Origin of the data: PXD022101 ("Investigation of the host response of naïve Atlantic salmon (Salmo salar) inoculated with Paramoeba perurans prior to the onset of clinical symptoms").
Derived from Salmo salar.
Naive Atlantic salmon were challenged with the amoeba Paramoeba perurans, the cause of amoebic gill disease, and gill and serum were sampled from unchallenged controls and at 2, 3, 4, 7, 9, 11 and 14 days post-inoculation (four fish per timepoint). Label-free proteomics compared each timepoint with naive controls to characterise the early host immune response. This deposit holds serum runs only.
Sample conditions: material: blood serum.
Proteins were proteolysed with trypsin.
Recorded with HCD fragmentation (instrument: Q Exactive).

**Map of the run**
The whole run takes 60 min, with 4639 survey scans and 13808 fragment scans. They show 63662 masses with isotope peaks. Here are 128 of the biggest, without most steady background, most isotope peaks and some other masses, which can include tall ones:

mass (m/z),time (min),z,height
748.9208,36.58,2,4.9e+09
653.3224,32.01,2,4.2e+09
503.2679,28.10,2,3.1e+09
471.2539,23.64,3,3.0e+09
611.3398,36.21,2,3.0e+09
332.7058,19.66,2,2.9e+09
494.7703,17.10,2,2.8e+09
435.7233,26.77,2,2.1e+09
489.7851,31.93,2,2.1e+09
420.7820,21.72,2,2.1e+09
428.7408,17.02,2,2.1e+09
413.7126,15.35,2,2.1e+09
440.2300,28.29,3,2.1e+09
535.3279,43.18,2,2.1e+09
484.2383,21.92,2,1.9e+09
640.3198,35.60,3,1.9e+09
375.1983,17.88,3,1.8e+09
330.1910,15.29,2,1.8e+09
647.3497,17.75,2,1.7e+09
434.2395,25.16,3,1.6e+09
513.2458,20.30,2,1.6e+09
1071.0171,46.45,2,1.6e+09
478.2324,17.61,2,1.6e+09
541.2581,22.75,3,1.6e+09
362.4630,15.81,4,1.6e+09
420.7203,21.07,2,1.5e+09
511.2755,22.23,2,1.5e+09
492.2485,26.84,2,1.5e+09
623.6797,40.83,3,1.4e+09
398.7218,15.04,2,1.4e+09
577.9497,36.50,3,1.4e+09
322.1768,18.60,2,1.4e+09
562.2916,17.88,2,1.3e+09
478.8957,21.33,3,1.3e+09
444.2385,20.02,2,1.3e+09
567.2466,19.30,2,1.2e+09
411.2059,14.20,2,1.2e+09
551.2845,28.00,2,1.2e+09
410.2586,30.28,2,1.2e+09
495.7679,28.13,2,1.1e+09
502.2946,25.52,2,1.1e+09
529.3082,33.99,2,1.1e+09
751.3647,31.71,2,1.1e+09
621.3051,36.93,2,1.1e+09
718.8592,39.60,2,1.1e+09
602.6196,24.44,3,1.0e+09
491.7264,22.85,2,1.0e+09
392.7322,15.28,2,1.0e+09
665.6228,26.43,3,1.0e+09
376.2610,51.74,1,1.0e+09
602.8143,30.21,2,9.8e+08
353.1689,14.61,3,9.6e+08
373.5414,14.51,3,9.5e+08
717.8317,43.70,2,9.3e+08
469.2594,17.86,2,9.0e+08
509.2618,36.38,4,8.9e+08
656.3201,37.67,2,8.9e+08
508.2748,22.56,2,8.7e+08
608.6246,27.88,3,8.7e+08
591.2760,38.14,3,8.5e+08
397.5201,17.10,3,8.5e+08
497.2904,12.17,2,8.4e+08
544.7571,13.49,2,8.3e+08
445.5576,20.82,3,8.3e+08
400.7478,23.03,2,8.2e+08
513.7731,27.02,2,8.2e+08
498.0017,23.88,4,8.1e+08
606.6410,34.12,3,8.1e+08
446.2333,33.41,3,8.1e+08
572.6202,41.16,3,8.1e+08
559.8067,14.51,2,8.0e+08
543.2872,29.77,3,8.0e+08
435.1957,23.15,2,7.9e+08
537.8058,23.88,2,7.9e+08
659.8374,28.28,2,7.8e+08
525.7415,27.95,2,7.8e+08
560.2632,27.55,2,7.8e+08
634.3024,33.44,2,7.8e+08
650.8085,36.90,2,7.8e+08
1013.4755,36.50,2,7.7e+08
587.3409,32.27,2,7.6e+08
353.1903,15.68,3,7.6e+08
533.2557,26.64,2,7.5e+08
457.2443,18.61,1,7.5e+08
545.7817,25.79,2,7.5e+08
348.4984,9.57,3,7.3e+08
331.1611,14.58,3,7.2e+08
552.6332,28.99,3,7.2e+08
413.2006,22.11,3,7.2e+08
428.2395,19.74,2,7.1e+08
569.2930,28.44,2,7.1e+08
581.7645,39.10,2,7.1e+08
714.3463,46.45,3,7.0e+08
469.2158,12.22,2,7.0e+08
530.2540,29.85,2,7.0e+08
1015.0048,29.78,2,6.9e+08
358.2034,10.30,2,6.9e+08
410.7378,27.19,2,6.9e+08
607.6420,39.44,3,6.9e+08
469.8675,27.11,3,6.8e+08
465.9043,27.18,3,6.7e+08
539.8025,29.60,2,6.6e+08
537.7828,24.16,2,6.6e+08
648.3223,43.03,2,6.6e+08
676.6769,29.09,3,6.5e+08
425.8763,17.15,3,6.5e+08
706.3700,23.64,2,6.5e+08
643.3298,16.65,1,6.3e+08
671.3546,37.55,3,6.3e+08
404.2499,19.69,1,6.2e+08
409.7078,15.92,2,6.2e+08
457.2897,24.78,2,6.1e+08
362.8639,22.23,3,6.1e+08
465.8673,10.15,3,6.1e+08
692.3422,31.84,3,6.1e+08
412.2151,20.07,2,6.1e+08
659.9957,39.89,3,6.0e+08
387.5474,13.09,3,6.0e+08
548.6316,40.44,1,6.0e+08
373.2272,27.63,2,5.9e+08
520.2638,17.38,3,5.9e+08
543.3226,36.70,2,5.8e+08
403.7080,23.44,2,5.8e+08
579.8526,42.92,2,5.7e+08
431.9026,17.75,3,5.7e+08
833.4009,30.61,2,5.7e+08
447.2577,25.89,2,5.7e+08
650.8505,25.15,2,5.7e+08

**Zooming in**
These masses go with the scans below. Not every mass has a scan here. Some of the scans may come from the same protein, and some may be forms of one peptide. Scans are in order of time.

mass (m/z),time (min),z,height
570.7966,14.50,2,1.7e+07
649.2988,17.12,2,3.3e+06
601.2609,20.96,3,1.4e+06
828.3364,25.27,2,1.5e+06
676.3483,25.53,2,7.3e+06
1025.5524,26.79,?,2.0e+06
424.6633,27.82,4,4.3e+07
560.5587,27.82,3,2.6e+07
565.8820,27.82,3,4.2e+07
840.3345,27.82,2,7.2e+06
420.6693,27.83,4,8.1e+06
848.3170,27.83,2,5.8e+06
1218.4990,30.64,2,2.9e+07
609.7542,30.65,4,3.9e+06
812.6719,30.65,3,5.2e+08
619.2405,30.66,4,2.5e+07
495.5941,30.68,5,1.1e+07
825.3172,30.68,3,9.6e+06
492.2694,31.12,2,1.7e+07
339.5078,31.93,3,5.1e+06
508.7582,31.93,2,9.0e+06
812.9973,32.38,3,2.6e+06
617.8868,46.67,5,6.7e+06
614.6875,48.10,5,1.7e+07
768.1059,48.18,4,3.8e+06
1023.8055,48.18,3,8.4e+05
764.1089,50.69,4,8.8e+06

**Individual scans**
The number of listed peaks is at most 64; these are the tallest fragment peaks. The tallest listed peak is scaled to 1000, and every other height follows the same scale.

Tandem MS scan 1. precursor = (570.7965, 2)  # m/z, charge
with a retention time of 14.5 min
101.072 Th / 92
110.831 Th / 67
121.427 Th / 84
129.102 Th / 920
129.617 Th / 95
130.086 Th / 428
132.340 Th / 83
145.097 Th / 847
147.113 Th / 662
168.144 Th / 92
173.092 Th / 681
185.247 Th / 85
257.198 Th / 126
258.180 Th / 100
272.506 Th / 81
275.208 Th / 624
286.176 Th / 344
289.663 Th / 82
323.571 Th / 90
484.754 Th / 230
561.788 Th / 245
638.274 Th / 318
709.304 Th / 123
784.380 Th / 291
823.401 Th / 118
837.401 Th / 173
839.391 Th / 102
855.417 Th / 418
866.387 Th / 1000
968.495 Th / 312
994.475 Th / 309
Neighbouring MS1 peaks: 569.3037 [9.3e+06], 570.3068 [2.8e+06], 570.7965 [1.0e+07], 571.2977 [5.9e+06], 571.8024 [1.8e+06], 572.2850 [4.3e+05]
Leading candidate: TALAGSDIDKK with a sodium ion in place of a proton (+21.982 Da) (unlocalised) (probable, 90%)
Fragment matches: {"b9": 866.387, "y1-H2O": 129.102, "a2": 145.097, "b2": 173.092, "y1": 147.113, "y2": 275.208, "y1-NH3": 130.086, "y8": 855.417, "b3": 286.176, "b7": 638.274, "y9": 968.495, "b10": 994.475, "y7": 784.380, "precursor-H2O++": 561.788, "y9++": 484.754, "y8-H2O": 837.401, "y2-H2O": 257.198, "a3": 258.180}

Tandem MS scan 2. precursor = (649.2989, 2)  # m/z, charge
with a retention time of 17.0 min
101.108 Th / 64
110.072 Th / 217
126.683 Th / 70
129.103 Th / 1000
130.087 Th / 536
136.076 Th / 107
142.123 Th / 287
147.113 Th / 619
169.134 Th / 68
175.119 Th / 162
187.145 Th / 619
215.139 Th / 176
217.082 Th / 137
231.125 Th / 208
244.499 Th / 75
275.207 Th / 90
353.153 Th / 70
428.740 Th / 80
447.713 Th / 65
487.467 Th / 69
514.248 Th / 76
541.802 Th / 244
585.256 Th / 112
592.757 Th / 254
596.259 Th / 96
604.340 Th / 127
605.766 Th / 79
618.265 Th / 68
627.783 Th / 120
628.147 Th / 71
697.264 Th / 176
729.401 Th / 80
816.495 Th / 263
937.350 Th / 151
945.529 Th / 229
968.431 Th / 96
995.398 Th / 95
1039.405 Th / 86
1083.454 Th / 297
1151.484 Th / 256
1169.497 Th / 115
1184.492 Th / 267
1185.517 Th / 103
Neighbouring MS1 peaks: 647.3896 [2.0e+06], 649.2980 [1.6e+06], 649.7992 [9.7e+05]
Leading candidate: ITDETDYYKK and a sodium ion in place of a proton (+21.982 Da), position not fixed by the fragments (probable, 90%)
Fragment matches: {"y1-H2O": 129.103, "y1": 147.113, "a2": 187.145, "y1-NH3": 130.087, "y8": 1083.454, "b9": 1151.484, "y9++": 592.757, "b2": 215.139, "b6": 697.264, "int. TD": 217.082, "imm Y": 136.076, "y7": 968.431, "y2": 275.207, "imm K": 101.108}

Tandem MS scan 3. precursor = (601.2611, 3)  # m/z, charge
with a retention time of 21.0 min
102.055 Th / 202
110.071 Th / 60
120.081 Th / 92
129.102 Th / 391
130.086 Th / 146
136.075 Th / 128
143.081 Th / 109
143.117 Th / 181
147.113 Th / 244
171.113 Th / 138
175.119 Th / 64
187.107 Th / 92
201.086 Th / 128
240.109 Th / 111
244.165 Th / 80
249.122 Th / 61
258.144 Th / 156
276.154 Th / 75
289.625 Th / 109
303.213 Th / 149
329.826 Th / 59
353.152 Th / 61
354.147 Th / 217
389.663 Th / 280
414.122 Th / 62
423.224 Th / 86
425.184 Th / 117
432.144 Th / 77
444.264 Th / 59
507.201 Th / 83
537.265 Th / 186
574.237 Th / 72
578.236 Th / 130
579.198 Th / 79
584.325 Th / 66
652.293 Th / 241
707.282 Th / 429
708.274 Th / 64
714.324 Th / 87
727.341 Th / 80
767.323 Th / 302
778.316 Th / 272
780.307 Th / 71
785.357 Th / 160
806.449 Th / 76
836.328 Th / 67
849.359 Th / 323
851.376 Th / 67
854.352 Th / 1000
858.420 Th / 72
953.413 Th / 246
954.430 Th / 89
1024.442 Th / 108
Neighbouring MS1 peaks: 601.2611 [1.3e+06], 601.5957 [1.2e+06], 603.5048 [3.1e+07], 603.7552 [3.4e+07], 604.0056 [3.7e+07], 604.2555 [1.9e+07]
Leading candidate: KM(ox)C(cam)AAEAAVSDDNFEK (confident, 99%)
Fragment matches: {"y7": 854.352, "b6": 707.282, "y1-H2O": 129.102, "b8": 849.359, "y6": 767.323, "b7++": 389.663, "b7": 778.316, "y8": 953.413, "y1": 147.113, "y5": 652.293, "b6++": 354.147, "imm E": 102.055, "y4": 537.265, "int. AV-CO": 143.117, "b8-CH4SO": 785.357, "y2-H2O": 258.144, "y1-NH3": 130.086, "int. AV": 171.113, "b5": 578.236, "int. AE": 201.086, "b8++": 425.184, "b5++": 289.625, "int. AA": 143.081, "y9": 1024.442, "int. VS": 187.107, "imm F": 120.081, "b7-CH4SO": 714.324, "y3": 423.224, "b4": 507.201, "y2": 276.154, "y7-H2O": 836.328}

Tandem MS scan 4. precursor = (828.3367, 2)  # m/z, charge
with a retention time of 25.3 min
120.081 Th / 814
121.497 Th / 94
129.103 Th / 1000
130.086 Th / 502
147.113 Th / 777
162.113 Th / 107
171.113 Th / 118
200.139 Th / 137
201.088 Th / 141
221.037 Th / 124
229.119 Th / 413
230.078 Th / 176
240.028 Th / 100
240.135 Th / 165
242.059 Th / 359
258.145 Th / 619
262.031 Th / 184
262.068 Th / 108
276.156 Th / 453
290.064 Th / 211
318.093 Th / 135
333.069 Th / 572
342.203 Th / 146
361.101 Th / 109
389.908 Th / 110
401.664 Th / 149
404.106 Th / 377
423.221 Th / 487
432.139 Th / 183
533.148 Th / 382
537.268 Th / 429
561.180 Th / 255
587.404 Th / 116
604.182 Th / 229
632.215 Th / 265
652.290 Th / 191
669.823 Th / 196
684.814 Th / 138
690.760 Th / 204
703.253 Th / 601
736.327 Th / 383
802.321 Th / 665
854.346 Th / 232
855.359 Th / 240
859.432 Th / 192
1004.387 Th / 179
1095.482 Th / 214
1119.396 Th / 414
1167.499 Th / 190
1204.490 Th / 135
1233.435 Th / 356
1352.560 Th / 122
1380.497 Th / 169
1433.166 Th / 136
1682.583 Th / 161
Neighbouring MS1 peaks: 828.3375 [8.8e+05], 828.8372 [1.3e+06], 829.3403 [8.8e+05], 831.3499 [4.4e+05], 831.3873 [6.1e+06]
Relative to scan 3, the neutral mass is about 146.10 Da lighter. Recurring here: scan 3's y1, y2, y3, y4, y5 and y7. Moved by the same mass: that scan's b6 to 561.180 (b5 here), b7 to 632.215 (b6 here), b8 to 703.253 (b7 here).
Leading candidate: M(ox)C(cam)AAE(-h2o)AAVSDDNFEK (possible, 55%)
Fragment matches: {"y1-H2O": 129.103, "imm F": 120.081, "y1": 147.113, "b8": 802.321, "y2-H2O": 258.145, "b7": 703.253, "y1-NH3": 130.086, "y3": 423.221, "y2": 276.156, "y4": 537.268, "b11": 1119.396, "b12": 1233.435, "b6": 632.215, "b5": 561.180, "y7": 854.346, "y10": 1095.482, "b2-H2O": 290.064, "y5": 652.290, "b4-H2O": 432.139, "b10": 1004.387, "int. DN": 230.078, "b13": 1380.497, "int. SDD": 318.093, "int. AV": 171.113, "b3-H2O": 361.101}

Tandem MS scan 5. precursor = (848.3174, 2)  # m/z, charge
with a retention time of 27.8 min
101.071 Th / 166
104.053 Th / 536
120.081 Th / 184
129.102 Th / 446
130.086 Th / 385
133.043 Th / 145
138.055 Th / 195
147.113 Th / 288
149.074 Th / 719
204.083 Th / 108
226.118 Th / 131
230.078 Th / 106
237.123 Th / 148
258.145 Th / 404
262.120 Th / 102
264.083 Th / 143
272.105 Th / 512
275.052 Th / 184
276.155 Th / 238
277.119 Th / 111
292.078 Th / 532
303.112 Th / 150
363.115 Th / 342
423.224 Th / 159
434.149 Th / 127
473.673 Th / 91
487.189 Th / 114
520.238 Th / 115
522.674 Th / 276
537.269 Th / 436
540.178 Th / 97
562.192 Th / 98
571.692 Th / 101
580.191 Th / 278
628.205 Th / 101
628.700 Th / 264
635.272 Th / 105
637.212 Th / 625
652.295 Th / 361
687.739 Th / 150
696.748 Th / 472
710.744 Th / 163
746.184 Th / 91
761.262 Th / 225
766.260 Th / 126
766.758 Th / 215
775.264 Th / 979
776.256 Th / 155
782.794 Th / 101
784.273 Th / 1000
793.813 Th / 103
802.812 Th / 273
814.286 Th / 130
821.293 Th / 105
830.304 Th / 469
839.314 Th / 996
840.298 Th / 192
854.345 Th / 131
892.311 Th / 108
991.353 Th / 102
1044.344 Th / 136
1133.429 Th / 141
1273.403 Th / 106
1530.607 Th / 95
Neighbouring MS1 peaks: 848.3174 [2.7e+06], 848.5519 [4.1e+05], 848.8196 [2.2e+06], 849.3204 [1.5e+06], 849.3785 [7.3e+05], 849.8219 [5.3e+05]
Against scan 3, this peptide measures about 106.14 Da lighter. Recurring here: that scan's y1, y2, y3, y4 and y5.
Leading candidate: MC(cam)AAEAAVSDDNFEK, carrying a calcium ion in place of two protons (+37.947 Da) at an undetermined site (probable, 90%)
Fragment matches: {"precursor-H2O++": 839.314, "imm M": 104.053, "b2": 292.078, "y1-H2O": 129.102, "y4": 537.269, "y2-H2O": 258.145, "y1-NH3": 130.086, "y5": 652.295, "b3": 363.115, "y1": 147.113, "y2": 276.155, "imm F": 120.081, "y3": 423.224, "int. C(cam)AA": 303.112, "imm C(cam)": 133.043, "a2": 264.083, "y10": 1133.429, "b10": 1044.344, "b4": 434.149, "y4-NH3": 520.238, "y8-H2O++": 487.189, "y7": 892.311, "b12": 1273.403, "y5-NH3": 635.272, "y8": 991.353, "y14++": 782.794}

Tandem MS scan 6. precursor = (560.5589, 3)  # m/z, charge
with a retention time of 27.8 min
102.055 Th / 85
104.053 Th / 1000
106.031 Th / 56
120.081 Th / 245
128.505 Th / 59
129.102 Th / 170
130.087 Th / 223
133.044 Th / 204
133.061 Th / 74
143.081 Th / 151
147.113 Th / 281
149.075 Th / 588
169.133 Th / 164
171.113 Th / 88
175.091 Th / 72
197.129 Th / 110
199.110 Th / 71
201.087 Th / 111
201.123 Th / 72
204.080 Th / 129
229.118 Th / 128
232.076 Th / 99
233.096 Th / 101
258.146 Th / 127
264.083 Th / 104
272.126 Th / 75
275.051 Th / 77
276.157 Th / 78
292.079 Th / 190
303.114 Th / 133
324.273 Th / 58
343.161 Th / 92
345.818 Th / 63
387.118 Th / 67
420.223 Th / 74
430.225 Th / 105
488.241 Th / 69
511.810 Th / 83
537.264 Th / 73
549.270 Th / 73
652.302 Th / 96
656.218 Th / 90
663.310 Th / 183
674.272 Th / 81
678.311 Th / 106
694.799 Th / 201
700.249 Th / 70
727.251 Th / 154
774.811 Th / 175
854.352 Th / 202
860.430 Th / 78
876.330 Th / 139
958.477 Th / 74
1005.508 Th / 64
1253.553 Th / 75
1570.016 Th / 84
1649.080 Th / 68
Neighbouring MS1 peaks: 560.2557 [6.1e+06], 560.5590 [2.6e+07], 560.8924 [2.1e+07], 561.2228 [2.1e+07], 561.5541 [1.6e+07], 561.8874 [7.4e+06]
Compared with scan 5, the neutral mass is about 15.97 Da lighter. Shared peaks include scan 5's b2, y1, y2, y4 and y5. Shifted by that mass, divided by the ion's charge: scan 5's y14++ to 774.811.
Leading candidate: MC(cam)AAEAAVSDDNFEK with a sodium ion in place of a proton (+21.982 Da) (unlocalised) (probable, 90%)
Fragment matches: {"imm M": 104.053, "y1": 147.113, "imm F": 120.081, "y1-NH3": 130.087, "imm C(cam)": 133.044, "y7": 854.352, "y13++": 694.799, "b2": 292.079, "y14++": 774.811, "y1-H2O": 129.102, "b7": 727.251, "int. AA": 143.081, "int. C(cam)AA": 303.114, "int. C(cam)A-CO": 204.080, "y2-H2O": 258.146, "a2": 264.083, "int. C(cam)A": 232.076, "y5": 652.302, "b6": 656.218, "int. AV": 171.113, "imm E": 102.055, "y2": 276.157, "y4": 537.264}

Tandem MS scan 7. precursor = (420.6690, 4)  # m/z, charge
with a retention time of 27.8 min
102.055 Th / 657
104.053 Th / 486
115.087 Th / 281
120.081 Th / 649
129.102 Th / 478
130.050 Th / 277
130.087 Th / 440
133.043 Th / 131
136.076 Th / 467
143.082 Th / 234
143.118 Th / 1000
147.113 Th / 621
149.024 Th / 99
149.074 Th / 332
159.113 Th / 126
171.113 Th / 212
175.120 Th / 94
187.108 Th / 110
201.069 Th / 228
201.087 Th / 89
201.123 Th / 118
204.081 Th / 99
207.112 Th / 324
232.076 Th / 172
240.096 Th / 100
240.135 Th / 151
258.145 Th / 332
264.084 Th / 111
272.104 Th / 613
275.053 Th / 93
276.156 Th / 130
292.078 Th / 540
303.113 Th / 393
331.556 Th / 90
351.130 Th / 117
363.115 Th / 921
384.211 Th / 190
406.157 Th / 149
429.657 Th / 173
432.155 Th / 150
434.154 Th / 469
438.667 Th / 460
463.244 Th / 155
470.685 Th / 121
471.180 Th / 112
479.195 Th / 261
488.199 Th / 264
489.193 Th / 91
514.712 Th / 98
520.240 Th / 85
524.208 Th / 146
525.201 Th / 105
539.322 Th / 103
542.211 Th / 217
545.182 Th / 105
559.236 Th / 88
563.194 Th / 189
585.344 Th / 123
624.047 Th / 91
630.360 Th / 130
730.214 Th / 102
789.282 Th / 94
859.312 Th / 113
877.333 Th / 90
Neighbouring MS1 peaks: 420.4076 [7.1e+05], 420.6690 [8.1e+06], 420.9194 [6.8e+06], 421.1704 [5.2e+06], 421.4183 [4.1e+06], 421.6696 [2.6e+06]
Same neutral mass as scan 6, at another charge and at about the same time. A modification may sit on another residue here, which would move the fragments between the two sites. The peaks in common include scan 6's b2, y1 and y2.
Leading candidate: MC(cam)AAEAAVSDDNFEK with a sodium ion in place of a proton (+21.982 Da); the site is not settled (probable, 90%)
Fragment matches: {"int. AV-CO": 143.118, "b3": 363.115, "imm E": 102.055, "imm F": 120.081, "y1": 147.113, "b2": 292.078, "imm M": 104.053, "y1-H2O": 129.102, "b4": 434.154, "y7++": 438.667, "y1-NH3": 130.087, "int. C(cam)AA": 303.113, "y2-H2O": 258.145, "int. AA-CO": 115.087, "y8++": 488.199, "y8-H2O++": 479.195, "int. AA": 143.082, "int. AV": 171.113, "b5": 563.194, "int. C(cam)A": 232.076, "int. C(cam)AAE": 432.155, "a4": 406.157, "imm C(cam)": 133.043, "y2": 276.156, "int. VS-CO": 159.113, "y7-NH3": 859.312, "a2": 264.084, "int. VS": 187.108, "b5-H2O": 545.182, "int. C(cam)A-CO": 204.081, "y9-H2O++": 514.712, "int. AE": 201.087, "y10++": 559.236, "y4-NH3": 520.240}

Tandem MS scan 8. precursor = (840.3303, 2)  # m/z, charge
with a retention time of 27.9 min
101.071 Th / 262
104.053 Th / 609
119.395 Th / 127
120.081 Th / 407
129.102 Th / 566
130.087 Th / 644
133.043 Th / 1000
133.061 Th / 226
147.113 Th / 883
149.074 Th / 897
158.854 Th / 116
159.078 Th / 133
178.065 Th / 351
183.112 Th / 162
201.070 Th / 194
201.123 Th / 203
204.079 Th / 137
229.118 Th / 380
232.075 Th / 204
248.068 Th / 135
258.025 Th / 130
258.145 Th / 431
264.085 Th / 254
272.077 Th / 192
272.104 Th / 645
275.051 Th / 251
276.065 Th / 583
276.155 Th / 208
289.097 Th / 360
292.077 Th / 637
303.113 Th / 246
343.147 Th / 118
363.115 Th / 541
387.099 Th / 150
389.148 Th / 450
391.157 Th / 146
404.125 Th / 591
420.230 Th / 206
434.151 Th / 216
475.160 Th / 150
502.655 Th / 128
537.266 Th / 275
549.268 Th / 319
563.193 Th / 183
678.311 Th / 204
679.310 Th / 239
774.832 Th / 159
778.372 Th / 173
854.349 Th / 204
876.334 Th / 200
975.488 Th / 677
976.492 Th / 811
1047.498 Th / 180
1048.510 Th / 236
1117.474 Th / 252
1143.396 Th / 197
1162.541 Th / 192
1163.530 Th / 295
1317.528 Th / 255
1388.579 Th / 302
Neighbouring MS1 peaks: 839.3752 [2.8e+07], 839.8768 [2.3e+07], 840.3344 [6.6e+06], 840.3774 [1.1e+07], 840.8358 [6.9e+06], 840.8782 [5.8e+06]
Same neutral mass as scan 7, at another charge and at about the same time. The peaks in common include that scan's b2, b3, b4, b5, y1 and y2.
Leading candidate: MC(cam)AAEAAVSDDNFEK with a sodium ion in place of a proton (+21.982 Da); the site is not settled (probable, 90%)
Fragment matches: {"imm C(cam)": 133.043, "y1": 147.113, "y1-NH3": 130.087, "b2": 292.077, "imm M": 104.053, "y1-H2O": 129.102, "b3": 363.115, "y2-H2O": 258.145, "imm F": 120.081, "y13": 1388.579, "y4": 537.266, "a2": 264.085, "y10": 1117.474, "int. C(cam)AA": 303.113, "b4": 434.151, "y2": 276.155, "y7": 876.334, "b11": 1143.396, "b5": 563.193, "int. NFE": 391.157}

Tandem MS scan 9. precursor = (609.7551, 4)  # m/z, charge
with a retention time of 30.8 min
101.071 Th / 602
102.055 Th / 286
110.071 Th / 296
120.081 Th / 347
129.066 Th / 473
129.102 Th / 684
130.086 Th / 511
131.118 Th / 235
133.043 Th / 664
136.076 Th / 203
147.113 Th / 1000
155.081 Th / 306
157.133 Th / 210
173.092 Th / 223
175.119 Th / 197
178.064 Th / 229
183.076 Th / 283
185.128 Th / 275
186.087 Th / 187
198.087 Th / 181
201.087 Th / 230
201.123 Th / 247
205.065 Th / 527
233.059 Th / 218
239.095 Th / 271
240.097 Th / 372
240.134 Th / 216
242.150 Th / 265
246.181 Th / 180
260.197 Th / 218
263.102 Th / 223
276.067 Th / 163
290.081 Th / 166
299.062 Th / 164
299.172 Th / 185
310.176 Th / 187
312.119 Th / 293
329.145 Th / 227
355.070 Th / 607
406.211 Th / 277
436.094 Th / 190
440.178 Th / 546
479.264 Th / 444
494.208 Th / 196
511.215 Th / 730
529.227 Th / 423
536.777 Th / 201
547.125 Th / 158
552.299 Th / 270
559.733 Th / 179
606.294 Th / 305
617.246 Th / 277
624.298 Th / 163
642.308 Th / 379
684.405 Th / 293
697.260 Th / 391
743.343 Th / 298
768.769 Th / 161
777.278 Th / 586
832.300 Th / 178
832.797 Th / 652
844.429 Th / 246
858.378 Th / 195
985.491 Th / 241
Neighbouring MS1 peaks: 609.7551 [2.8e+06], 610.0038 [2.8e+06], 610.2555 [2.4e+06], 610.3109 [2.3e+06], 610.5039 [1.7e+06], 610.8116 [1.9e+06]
Leading candidate: EAEQALLQC(cam)C(cam)DMEDHAEC(cam)VK (confident, 99%)
Fragment matches: {"y1": 147.113, "b5-H2O": 511.215, "y1-H2O": 129.102, "imm C(cam)": 133.043, "y13-NH3++": 832.797, "imm Q": 101.071, "y12++": 777.278, "b4-H2O": 440.178, "y1-NH3": 130.086, "b5": 529.227, "y11++": 697.260, "b6": 642.308, "y5": 606.294, "y6": 743.343, "imm H": 110.071, "b3-H2O": 312.119, "a1": 102.055, "b2-H2O": 183.076, "y10++": 617.246, "y3": 406.211, "int. AL": 185.128, "int. LQ": 242.150, "b2": 201.087, "int. AEQ": 329.145, "a2": 173.092, "int. AL-CO": 157.133, "y8++": 494.208, "y7": 858.378, "int. C(cam)C(cam)D": 436.094, "y2": 246.181, "y9++": 559.733, "y13-H2O++": 832.300, "int. EC(cam)": 290.081, "int. C(cam)D": 276.067, "b6-H2O": 624.298, "y12-NH3++": 768.769}

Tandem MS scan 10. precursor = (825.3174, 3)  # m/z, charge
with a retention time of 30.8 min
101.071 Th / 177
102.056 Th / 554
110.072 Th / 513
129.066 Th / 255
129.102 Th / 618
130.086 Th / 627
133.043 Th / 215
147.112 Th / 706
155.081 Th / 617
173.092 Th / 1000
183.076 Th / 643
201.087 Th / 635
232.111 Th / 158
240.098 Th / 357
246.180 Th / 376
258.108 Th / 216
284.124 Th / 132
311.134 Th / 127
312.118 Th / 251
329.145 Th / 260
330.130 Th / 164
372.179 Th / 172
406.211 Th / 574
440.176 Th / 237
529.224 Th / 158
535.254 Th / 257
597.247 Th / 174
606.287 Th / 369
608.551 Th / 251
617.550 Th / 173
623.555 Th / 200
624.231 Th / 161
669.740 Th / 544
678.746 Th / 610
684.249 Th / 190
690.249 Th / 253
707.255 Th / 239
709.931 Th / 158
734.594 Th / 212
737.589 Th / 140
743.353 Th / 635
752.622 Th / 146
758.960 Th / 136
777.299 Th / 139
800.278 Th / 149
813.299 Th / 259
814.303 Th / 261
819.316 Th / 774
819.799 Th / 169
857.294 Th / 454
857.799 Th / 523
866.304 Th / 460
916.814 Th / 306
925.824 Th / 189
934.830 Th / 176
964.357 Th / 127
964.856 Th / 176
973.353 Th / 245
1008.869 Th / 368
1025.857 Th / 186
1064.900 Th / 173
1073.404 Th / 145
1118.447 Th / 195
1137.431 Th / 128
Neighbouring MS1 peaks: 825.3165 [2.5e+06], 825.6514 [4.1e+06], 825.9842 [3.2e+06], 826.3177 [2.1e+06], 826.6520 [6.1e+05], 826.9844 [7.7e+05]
Relative to scan 9, this peptide measures about 37.94 Da heavier. The peaks in common include that scan's b2, b5, y1, y2, y3, y5 and y6.
Leading candidate: EAEQALLQC(cam)C(cam)DMEDHAEC(cam)VK with a calcium ion in place of two protons (+37.947 Da); the site is not settled (probable, 90%)
Fragment matches: {"a2": 173.092, "precursor-H2O+++": 819.316, "y1": 147.112, "b2-H2O": 183.076, "b2": 201.087, "y6": 743.353, "y1-NH3": 130.086, "y1-H2O": 129.102, "y3": 406.211, "a1": 102.056, "imm H": 110.072, "y2": 246.180, "y5": 606.287, "y16++": 1008.869, "int. EQ-H2O": 240.098, "y14++": 916.814, "int. AEQ": 329.145, "y4": 535.254, "b3-H2O": 312.118, "y15++": 973.353, "b4-H2O": 440.176, "int. EQ": 258.108, "imm C(cam)": 133.043, "y9": 1118.447, "b15-H2O++": 925.824, "b17-H2O++": 1025.857, "imm Q": 101.071, "b15++": 934.830, "y15-NH3++": 964.856, "y6++": 372.179, "b3": 330.130, "b5": 529.224, "y18++": 1137.431, "y15-H2O++": 964.357, "int. AEQ-H2O": 311.134}

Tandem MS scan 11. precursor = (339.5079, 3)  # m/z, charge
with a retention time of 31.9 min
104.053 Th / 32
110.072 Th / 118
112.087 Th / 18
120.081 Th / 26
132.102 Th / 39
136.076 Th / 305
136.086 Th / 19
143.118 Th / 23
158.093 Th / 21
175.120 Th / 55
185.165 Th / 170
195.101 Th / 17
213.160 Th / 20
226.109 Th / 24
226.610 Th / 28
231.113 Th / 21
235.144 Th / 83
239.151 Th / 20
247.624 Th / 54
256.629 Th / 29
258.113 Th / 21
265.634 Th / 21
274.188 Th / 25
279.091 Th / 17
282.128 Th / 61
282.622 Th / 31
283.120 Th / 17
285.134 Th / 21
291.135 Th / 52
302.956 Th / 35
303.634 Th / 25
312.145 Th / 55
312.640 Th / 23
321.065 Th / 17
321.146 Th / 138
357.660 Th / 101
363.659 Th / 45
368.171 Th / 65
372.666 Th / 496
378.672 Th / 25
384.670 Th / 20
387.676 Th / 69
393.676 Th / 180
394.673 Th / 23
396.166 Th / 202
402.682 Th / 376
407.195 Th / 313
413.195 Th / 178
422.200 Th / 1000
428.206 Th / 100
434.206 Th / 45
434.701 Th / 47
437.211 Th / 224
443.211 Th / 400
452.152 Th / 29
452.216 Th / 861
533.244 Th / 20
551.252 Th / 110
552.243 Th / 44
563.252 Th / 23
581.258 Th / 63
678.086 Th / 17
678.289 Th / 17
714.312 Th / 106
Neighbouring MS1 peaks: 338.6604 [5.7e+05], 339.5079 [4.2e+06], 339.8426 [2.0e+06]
Leading candidate: LVYEISVR with a calcium ion in place of two protons (+37.947 Da); the site is not settled (probable, 85%)
Fragment matches: {"y7++": 452.216, "y7-H2O++": 443.211, "y6++": 402.682, "imm Y": 136.076, "y6-H2O++": 393.676, "a2": 185.165, "y5++": 321.146, "y5-H2O++": 312.145, "y1": 175.120, "y2": 274.188, "y5-NH3++": 312.640, "y1-NH3": 158.093, "b2": 213.160, "imm R-NH3": 112.087}

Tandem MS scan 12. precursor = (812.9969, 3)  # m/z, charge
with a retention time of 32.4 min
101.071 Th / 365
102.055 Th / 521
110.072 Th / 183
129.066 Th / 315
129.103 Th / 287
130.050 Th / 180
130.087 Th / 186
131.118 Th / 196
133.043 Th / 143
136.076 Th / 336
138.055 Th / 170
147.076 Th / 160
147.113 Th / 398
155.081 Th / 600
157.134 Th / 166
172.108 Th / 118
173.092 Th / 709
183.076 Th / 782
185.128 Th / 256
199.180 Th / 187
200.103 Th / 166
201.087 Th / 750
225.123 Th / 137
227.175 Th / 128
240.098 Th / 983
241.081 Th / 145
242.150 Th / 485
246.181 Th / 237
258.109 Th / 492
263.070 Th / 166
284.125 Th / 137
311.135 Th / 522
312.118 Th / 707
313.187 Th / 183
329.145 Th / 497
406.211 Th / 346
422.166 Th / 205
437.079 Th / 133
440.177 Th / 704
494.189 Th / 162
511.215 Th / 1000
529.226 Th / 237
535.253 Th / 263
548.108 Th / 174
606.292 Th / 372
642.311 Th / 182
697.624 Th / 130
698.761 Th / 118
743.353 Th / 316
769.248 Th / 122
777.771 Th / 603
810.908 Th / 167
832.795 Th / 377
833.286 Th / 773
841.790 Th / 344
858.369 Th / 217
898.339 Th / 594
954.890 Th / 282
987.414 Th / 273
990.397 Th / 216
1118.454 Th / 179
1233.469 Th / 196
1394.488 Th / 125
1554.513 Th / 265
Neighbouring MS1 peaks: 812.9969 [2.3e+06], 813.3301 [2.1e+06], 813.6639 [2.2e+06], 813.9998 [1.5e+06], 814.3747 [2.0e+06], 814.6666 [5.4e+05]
Leading candidate: EAEQALLQ(deam)C(cam)C(cam)DMEDHAEC(cam)VK (possible, 45%)
Fragment matches: {"b5-H2O": 511.215, "int. EQ-H2O": 240.098, "b2-H2O": 183.076, "y13-NH3++": 833.286, "b2": 201.087, "a2": 173.092, "b3-H2O": 312.118, "b4-H2O": 440.177, "y14++": 898.339, "int. AEQ-H2O": 311.135, "a1": 102.055, "int. AEQ": 329.145, "int. EQ": 258.109, "y1": 147.113, "y13-H2O++": 832.795, "y5": 606.292, "imm Q": 101.071, "y3": 406.211, "y13++": 841.790, "y6": 743.353, "y1-H2O": 129.103, "y15++": 954.890, "y8": 987.414, "y4": 535.253, "int. AL": 185.128, "y2": 246.181, "b5": 529.226, "y7": 858.369, "y16++": 990.397, "y10": 1233.469, "int. LL-CO": 199.180, "y1-NH3": 130.087, "imm H": 110.072, "int. QAL": 313.187, "b6": 642.311, "y9": 1118.454, "int. QA": 200.103, "int. AL-CO": 157.134, "imm C(cam)": 133.043, "int. LL": 227.175, "int. QA-CO": 172.108}

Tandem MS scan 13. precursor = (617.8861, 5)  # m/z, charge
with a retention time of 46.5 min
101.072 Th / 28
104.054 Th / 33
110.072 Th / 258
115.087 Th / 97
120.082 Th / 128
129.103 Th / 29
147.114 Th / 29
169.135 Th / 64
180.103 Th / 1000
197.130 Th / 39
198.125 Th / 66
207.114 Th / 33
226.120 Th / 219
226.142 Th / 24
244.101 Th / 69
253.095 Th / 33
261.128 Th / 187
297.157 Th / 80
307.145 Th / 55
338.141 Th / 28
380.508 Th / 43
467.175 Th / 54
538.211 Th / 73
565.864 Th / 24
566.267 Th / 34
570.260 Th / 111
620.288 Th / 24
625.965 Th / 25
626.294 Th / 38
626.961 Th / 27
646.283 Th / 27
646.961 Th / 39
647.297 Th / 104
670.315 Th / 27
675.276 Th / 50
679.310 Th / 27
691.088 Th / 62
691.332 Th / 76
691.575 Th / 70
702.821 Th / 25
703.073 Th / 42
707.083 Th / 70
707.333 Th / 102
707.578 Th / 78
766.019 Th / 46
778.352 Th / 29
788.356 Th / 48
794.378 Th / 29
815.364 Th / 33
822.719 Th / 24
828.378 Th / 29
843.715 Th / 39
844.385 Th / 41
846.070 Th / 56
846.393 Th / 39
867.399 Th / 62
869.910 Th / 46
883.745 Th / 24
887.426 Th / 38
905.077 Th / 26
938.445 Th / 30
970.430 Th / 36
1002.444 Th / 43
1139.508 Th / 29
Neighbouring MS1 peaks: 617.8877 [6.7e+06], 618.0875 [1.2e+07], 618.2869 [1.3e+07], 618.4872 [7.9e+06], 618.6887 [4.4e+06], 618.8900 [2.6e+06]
Leading candidate: IM(ox)PQASFDQLHM(ox)VSETVHDVLHAC(cam)C(cam)K (confident, 99%)
Fragment matches: {"imm H": 110.072, "b2": 261.128, "imm F": 120.082, "y9++": 570.260, "int. PQA": 297.157, "y4": 538.211, "y22+++": 867.399, "y2": 307.145, "y3": 467.175, "y5": 675.276, "y6": 788.356, "y9+++": 380.508, "y8": 1002.444, "y21+++": 843.715, "y16+++": 646.961, "b2-CH4SO": 197.130, "b6-H2O": 626.294, "y7": 887.426, "imm M": 104.054, "y1-H2O": 129.103, "y13++": 778.352, "y9": 1139.508, "y1": 147.114, "y5++": 338.141, "imm Q": 101.072, "int. PQASFD": 646.283, "y11++": 670.315, "y24^5": 565.864}

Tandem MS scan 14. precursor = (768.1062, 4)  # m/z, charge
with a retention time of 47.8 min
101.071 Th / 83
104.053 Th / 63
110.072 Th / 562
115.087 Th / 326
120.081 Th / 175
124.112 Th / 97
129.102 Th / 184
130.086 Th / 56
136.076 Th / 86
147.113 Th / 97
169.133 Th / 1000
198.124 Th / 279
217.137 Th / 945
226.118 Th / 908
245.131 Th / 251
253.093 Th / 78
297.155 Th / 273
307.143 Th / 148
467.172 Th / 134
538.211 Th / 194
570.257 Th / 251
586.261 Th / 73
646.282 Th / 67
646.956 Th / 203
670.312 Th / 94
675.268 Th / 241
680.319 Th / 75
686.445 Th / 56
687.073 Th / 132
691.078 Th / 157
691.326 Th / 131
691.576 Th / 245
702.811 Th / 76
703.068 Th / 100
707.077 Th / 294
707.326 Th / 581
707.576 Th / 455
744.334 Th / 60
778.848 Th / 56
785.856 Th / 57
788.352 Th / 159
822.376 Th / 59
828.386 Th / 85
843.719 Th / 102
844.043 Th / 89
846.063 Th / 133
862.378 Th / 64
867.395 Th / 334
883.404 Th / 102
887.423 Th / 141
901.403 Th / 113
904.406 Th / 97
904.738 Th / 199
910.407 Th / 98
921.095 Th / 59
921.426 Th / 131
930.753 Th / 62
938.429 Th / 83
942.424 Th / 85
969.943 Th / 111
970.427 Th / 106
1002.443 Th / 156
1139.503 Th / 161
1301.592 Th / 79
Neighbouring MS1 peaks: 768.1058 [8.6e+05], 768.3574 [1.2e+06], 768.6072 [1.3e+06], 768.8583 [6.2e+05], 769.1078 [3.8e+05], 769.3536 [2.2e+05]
Relative to scan 13, this peptide measures about 16.00 Da lighter. Recurring here: scan 13's y7, y8, y9, y9++, y11++, y16+++, y21+++ and y22+++. Shifted by that mass: that scan's b2 to 245.131.
Leading candidate: IMPQASFDQLHM(ox)VSETVHDVLHAC(cam)C(cam)K (confident, 99%)
Fragment matches: {"a2": 217.137, "y24++++ isotope": 707.326, "imm H": 110.072, "y24++++ 2nd isotope": 707.576, "y22+++": 867.395, "y24++++": 707.077, "int. PQA": 297.155, "b2": 245.131, "y9++": 570.257, "y5": 675.268, "y16+++": 646.956, "y4": 538.211, "y1-H2O": 129.102, "imm F": 120.081, "y9": 1139.503, "y6": 788.352, "y8": 1002.443, "y2": 307.143, "y7": 887.423, "y3": 467.172, "y15++": 901.403, "y16++": 969.943, "y21+++": 843.719, "y1": 147.113, "y11++": 670.312, "y24+++": 942.424, "imm Q": 101.071, "int. PQASFD": 646.282, "imm M": 104.053, "y1-NH3": 130.086}

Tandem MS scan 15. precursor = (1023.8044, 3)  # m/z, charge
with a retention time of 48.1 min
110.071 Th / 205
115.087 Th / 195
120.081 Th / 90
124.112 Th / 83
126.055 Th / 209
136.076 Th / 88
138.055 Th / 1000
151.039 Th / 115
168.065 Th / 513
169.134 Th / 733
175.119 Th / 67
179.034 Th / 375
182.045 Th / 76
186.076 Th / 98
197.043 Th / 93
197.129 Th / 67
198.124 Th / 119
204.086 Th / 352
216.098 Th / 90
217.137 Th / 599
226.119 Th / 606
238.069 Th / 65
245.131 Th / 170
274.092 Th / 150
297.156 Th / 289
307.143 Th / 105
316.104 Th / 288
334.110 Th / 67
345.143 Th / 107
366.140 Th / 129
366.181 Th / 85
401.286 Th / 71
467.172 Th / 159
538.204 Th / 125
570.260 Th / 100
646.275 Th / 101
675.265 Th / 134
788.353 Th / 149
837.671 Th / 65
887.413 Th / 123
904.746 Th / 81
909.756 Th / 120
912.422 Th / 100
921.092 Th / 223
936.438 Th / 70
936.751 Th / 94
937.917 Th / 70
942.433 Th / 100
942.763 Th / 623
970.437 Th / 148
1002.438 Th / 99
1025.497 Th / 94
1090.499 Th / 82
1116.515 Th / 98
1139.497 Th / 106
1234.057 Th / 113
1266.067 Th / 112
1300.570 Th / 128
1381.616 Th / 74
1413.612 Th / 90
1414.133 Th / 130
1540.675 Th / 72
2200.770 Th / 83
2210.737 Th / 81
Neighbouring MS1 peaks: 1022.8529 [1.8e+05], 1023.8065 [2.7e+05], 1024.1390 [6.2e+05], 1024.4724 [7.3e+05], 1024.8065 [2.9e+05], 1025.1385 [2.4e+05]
Same neutral mass as scan 14, at another charge and at about the same time. Recurring here: scan 14's y3, y4, y5, y6, y7, y8, y9 and y9++.
Leading candidate: IMPQASFDQLHM(ox)VSETVHDVLHAC(cam)C(cam)K (probable, 90%)
Fragment matches: {"a2": 217.137, "int. PQA": 297.156, "imm H": 110.071, "b2": 245.131, "y3": 467.172, "y6": 788.353, "y5": 675.265, "y22++": 1300.570, "y4": 538.204, "y7": 887.413, "y9": 1139.497, "y2": 307.143, "int. PQASFD": 646.275, "y9++": 570.260, "y8": 1002.438, "b18-H2O++": 1025.497, "imm F": 120.081, "y18++": 1090.499}

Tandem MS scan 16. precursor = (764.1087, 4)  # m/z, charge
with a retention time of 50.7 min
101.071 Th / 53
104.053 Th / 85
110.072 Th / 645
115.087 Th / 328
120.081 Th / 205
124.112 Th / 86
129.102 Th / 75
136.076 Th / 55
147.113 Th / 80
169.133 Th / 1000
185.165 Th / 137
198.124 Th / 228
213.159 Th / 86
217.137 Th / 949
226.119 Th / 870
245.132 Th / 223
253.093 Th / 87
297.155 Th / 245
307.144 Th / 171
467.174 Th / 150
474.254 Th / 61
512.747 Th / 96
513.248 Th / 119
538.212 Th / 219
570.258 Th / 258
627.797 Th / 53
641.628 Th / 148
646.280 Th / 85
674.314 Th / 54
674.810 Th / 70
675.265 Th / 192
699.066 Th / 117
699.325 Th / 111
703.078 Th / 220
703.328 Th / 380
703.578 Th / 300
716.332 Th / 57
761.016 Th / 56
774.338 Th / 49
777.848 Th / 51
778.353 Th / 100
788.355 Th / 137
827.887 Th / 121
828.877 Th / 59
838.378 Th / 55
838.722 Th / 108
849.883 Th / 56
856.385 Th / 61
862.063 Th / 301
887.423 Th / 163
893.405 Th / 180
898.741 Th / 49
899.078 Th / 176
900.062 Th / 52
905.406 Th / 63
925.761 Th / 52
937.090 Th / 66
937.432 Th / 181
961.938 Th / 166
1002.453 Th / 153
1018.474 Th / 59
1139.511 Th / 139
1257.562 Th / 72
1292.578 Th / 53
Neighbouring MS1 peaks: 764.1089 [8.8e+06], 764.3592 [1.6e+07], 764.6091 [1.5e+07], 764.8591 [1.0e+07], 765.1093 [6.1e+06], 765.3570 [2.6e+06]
Relative to scan 15, this peptide measures about 15.99 Da lighter. Shared peaks include that scan's y3, y4, y5, y6, y7, y8, y9 and y9++.
Leading candidate: IMPQASFDQLHMVSETVHDVLHAC(cam)C(cam)K (confident, 99%)
Fragment matches: {"a2": 217.137, "int. PQ": 226.119, "imm H": 110.072, "y24++++ isotope": 703.328, "y22+++": 862.063, "y24++++ 2nd isotope": 703.578, "y9++": 570.258, "int. PQA": 297.155, "int. PQ-CO": 198.124, "b2": 245.132, "y24++++": 703.078, "y4": 538.212, "imm F": 120.081, "y5": 675.265, "y15++": 893.405, "y2": 307.144, "y16++": 961.938, "y7": 887.423, "y8": 1002.453, "y3": 467.174, "y16+++": 641.628, "y9": 1139.511, "int. VL-CO": 185.165, "y6": 788.355, "y14++": 827.887, "y13++": 778.353, "int. HD": 253.093, "int. VL": 213.159, "int. PQASFD": 646.280, "imm M": 104.053, "y1": 147.113, "y1-H2O": 129.102, "b9": 1018.474, "y21+++": 838.378, "imm Q": 101.071}

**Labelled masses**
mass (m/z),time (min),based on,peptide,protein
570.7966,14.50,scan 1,TALAGSDIDKK + a sodium ion in place of a proton (+21.982 Da) (site open),alb2 (or a close relative)
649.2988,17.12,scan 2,ITDETDYYKK + a sodium ion in place of a proton (+21.982 Da) (site open),alb2 (or a close relative)
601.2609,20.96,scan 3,KM(ox)C(cam)AAEAAVSDDNFEK,alb2
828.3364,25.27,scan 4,M(ox)C(cam)AAE(-h2o)AAVSDDNFEK (uncertain),"alb2, if the peptide is right"
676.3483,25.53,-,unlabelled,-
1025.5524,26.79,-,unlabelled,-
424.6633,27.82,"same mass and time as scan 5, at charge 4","MC(cam)AAEAAVSDDNFEK and a calcium ion in place of two protons (+37.947 Da), position not fixed by the fragments",alb2
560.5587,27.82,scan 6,"MC(cam)AAEAAVSDDNFEK, carrying a sodium ion in place of a proton (+21.982 Da) at an undetermined site",alb2
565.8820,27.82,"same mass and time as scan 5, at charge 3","MC(cam)AAEAAVSDDNFEK plus a calcium ion in place of two protons (+37.947 Da), site not determined",alb2
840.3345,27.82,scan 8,MC(cam)AAEAAVSDDNFEK + a sodium ion in place of a proton (+21.982 Da) (site open),alb2
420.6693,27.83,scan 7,MC(cam)AAEAAVSDDNFEK with a sodium ion in place of a proton (+21.982 Da) (unlocalised),alb2
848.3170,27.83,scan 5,"MC(cam)AAEAAVSDDNFEK, carrying a calcium ion in place of two protons (+37.947 Da) at an undetermined site",alb2
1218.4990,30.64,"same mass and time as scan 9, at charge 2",EAEQALLQC(cam)C(cam)DMEDHAEC(cam)VK,alb2 (or a close relative)
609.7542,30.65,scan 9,EAEQALLQC(cam)C(cam)DMEDHAEC(cam)VK,alb2 (or a close relative)
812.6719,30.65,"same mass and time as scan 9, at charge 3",EAEQALLQC(cam)C(cam)DMEDHAEC(cam)VK,alb2 (or a close relative)
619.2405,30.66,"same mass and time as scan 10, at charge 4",EAEQALLQC(cam)C(cam)DMEDHAEC(cam)VK with a calcium ion in place of two protons (+37.947 Da) (unlocalised),alb2 (or a close relative)
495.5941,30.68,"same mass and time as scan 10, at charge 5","EAEQALLQC(cam)C(cam)DMEDHAEC(cam)VK and a calcium ion in place of two protons (+37.947 Da), position not fixed by the fragments",alb2 (or a close relative)
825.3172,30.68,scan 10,EAEQALLQC(cam)C(cam)DMEDHAEC(cam)VK with a calcium ion in place of two protons (+37.947 Da) (unlocalised),alb2 (or a close relative)
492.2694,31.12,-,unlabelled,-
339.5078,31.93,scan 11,LVYEISVR + a calcium ion in place of two protons (+37.947 Da) (site open),alb2 (or a close relative)
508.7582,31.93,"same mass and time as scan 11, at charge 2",LVYEISVR with a calcium ion in place of two protons (+37.947 Da); the site is not settled,alb2 (or a close relative)
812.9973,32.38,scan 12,EAEQALLQ(deam)C(cam)C(cam)DMEDHAEC(cam)VK (only a guess),"alb2 (or a close relative), if the peptide is right"
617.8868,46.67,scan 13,IM(ox)PQASFDQLHM(ox)VSETVHDVLHAC(cam)C(cam)K,alb2 (or a close relative)
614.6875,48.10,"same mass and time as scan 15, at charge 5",IMPQASFDQLHM(ox)VSETVHDVLHAC(cam)C(cam)K,alb2 (or a close relative)
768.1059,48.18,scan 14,IMPQASFDQLHM(ox)VSETVHDVLHAC(cam)C(cam)K,alb2 (or a close relative)
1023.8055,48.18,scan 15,IMPQASFDQLHM(ox)VSETVHDVLHAC(cam)C(cam)K,alb2 (or a close relative)
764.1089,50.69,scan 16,IMPQASFDQLHMVSETVHDVLHAC(cam)C(cam)K,alb2 (or a close relative)

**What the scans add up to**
- Scans 1, 2, 3, 5, 6, 7, 8, 9, 10, 11, 13, 14, 15 and 16: 7 peptides of Albumin 2 (alb2, Q03156). These scans cover residues 350-357, 372-427 and 436-461 of its 608 residues. 5 of the peptides could also come from a close relative. Scans 4 and 12 may belong here too.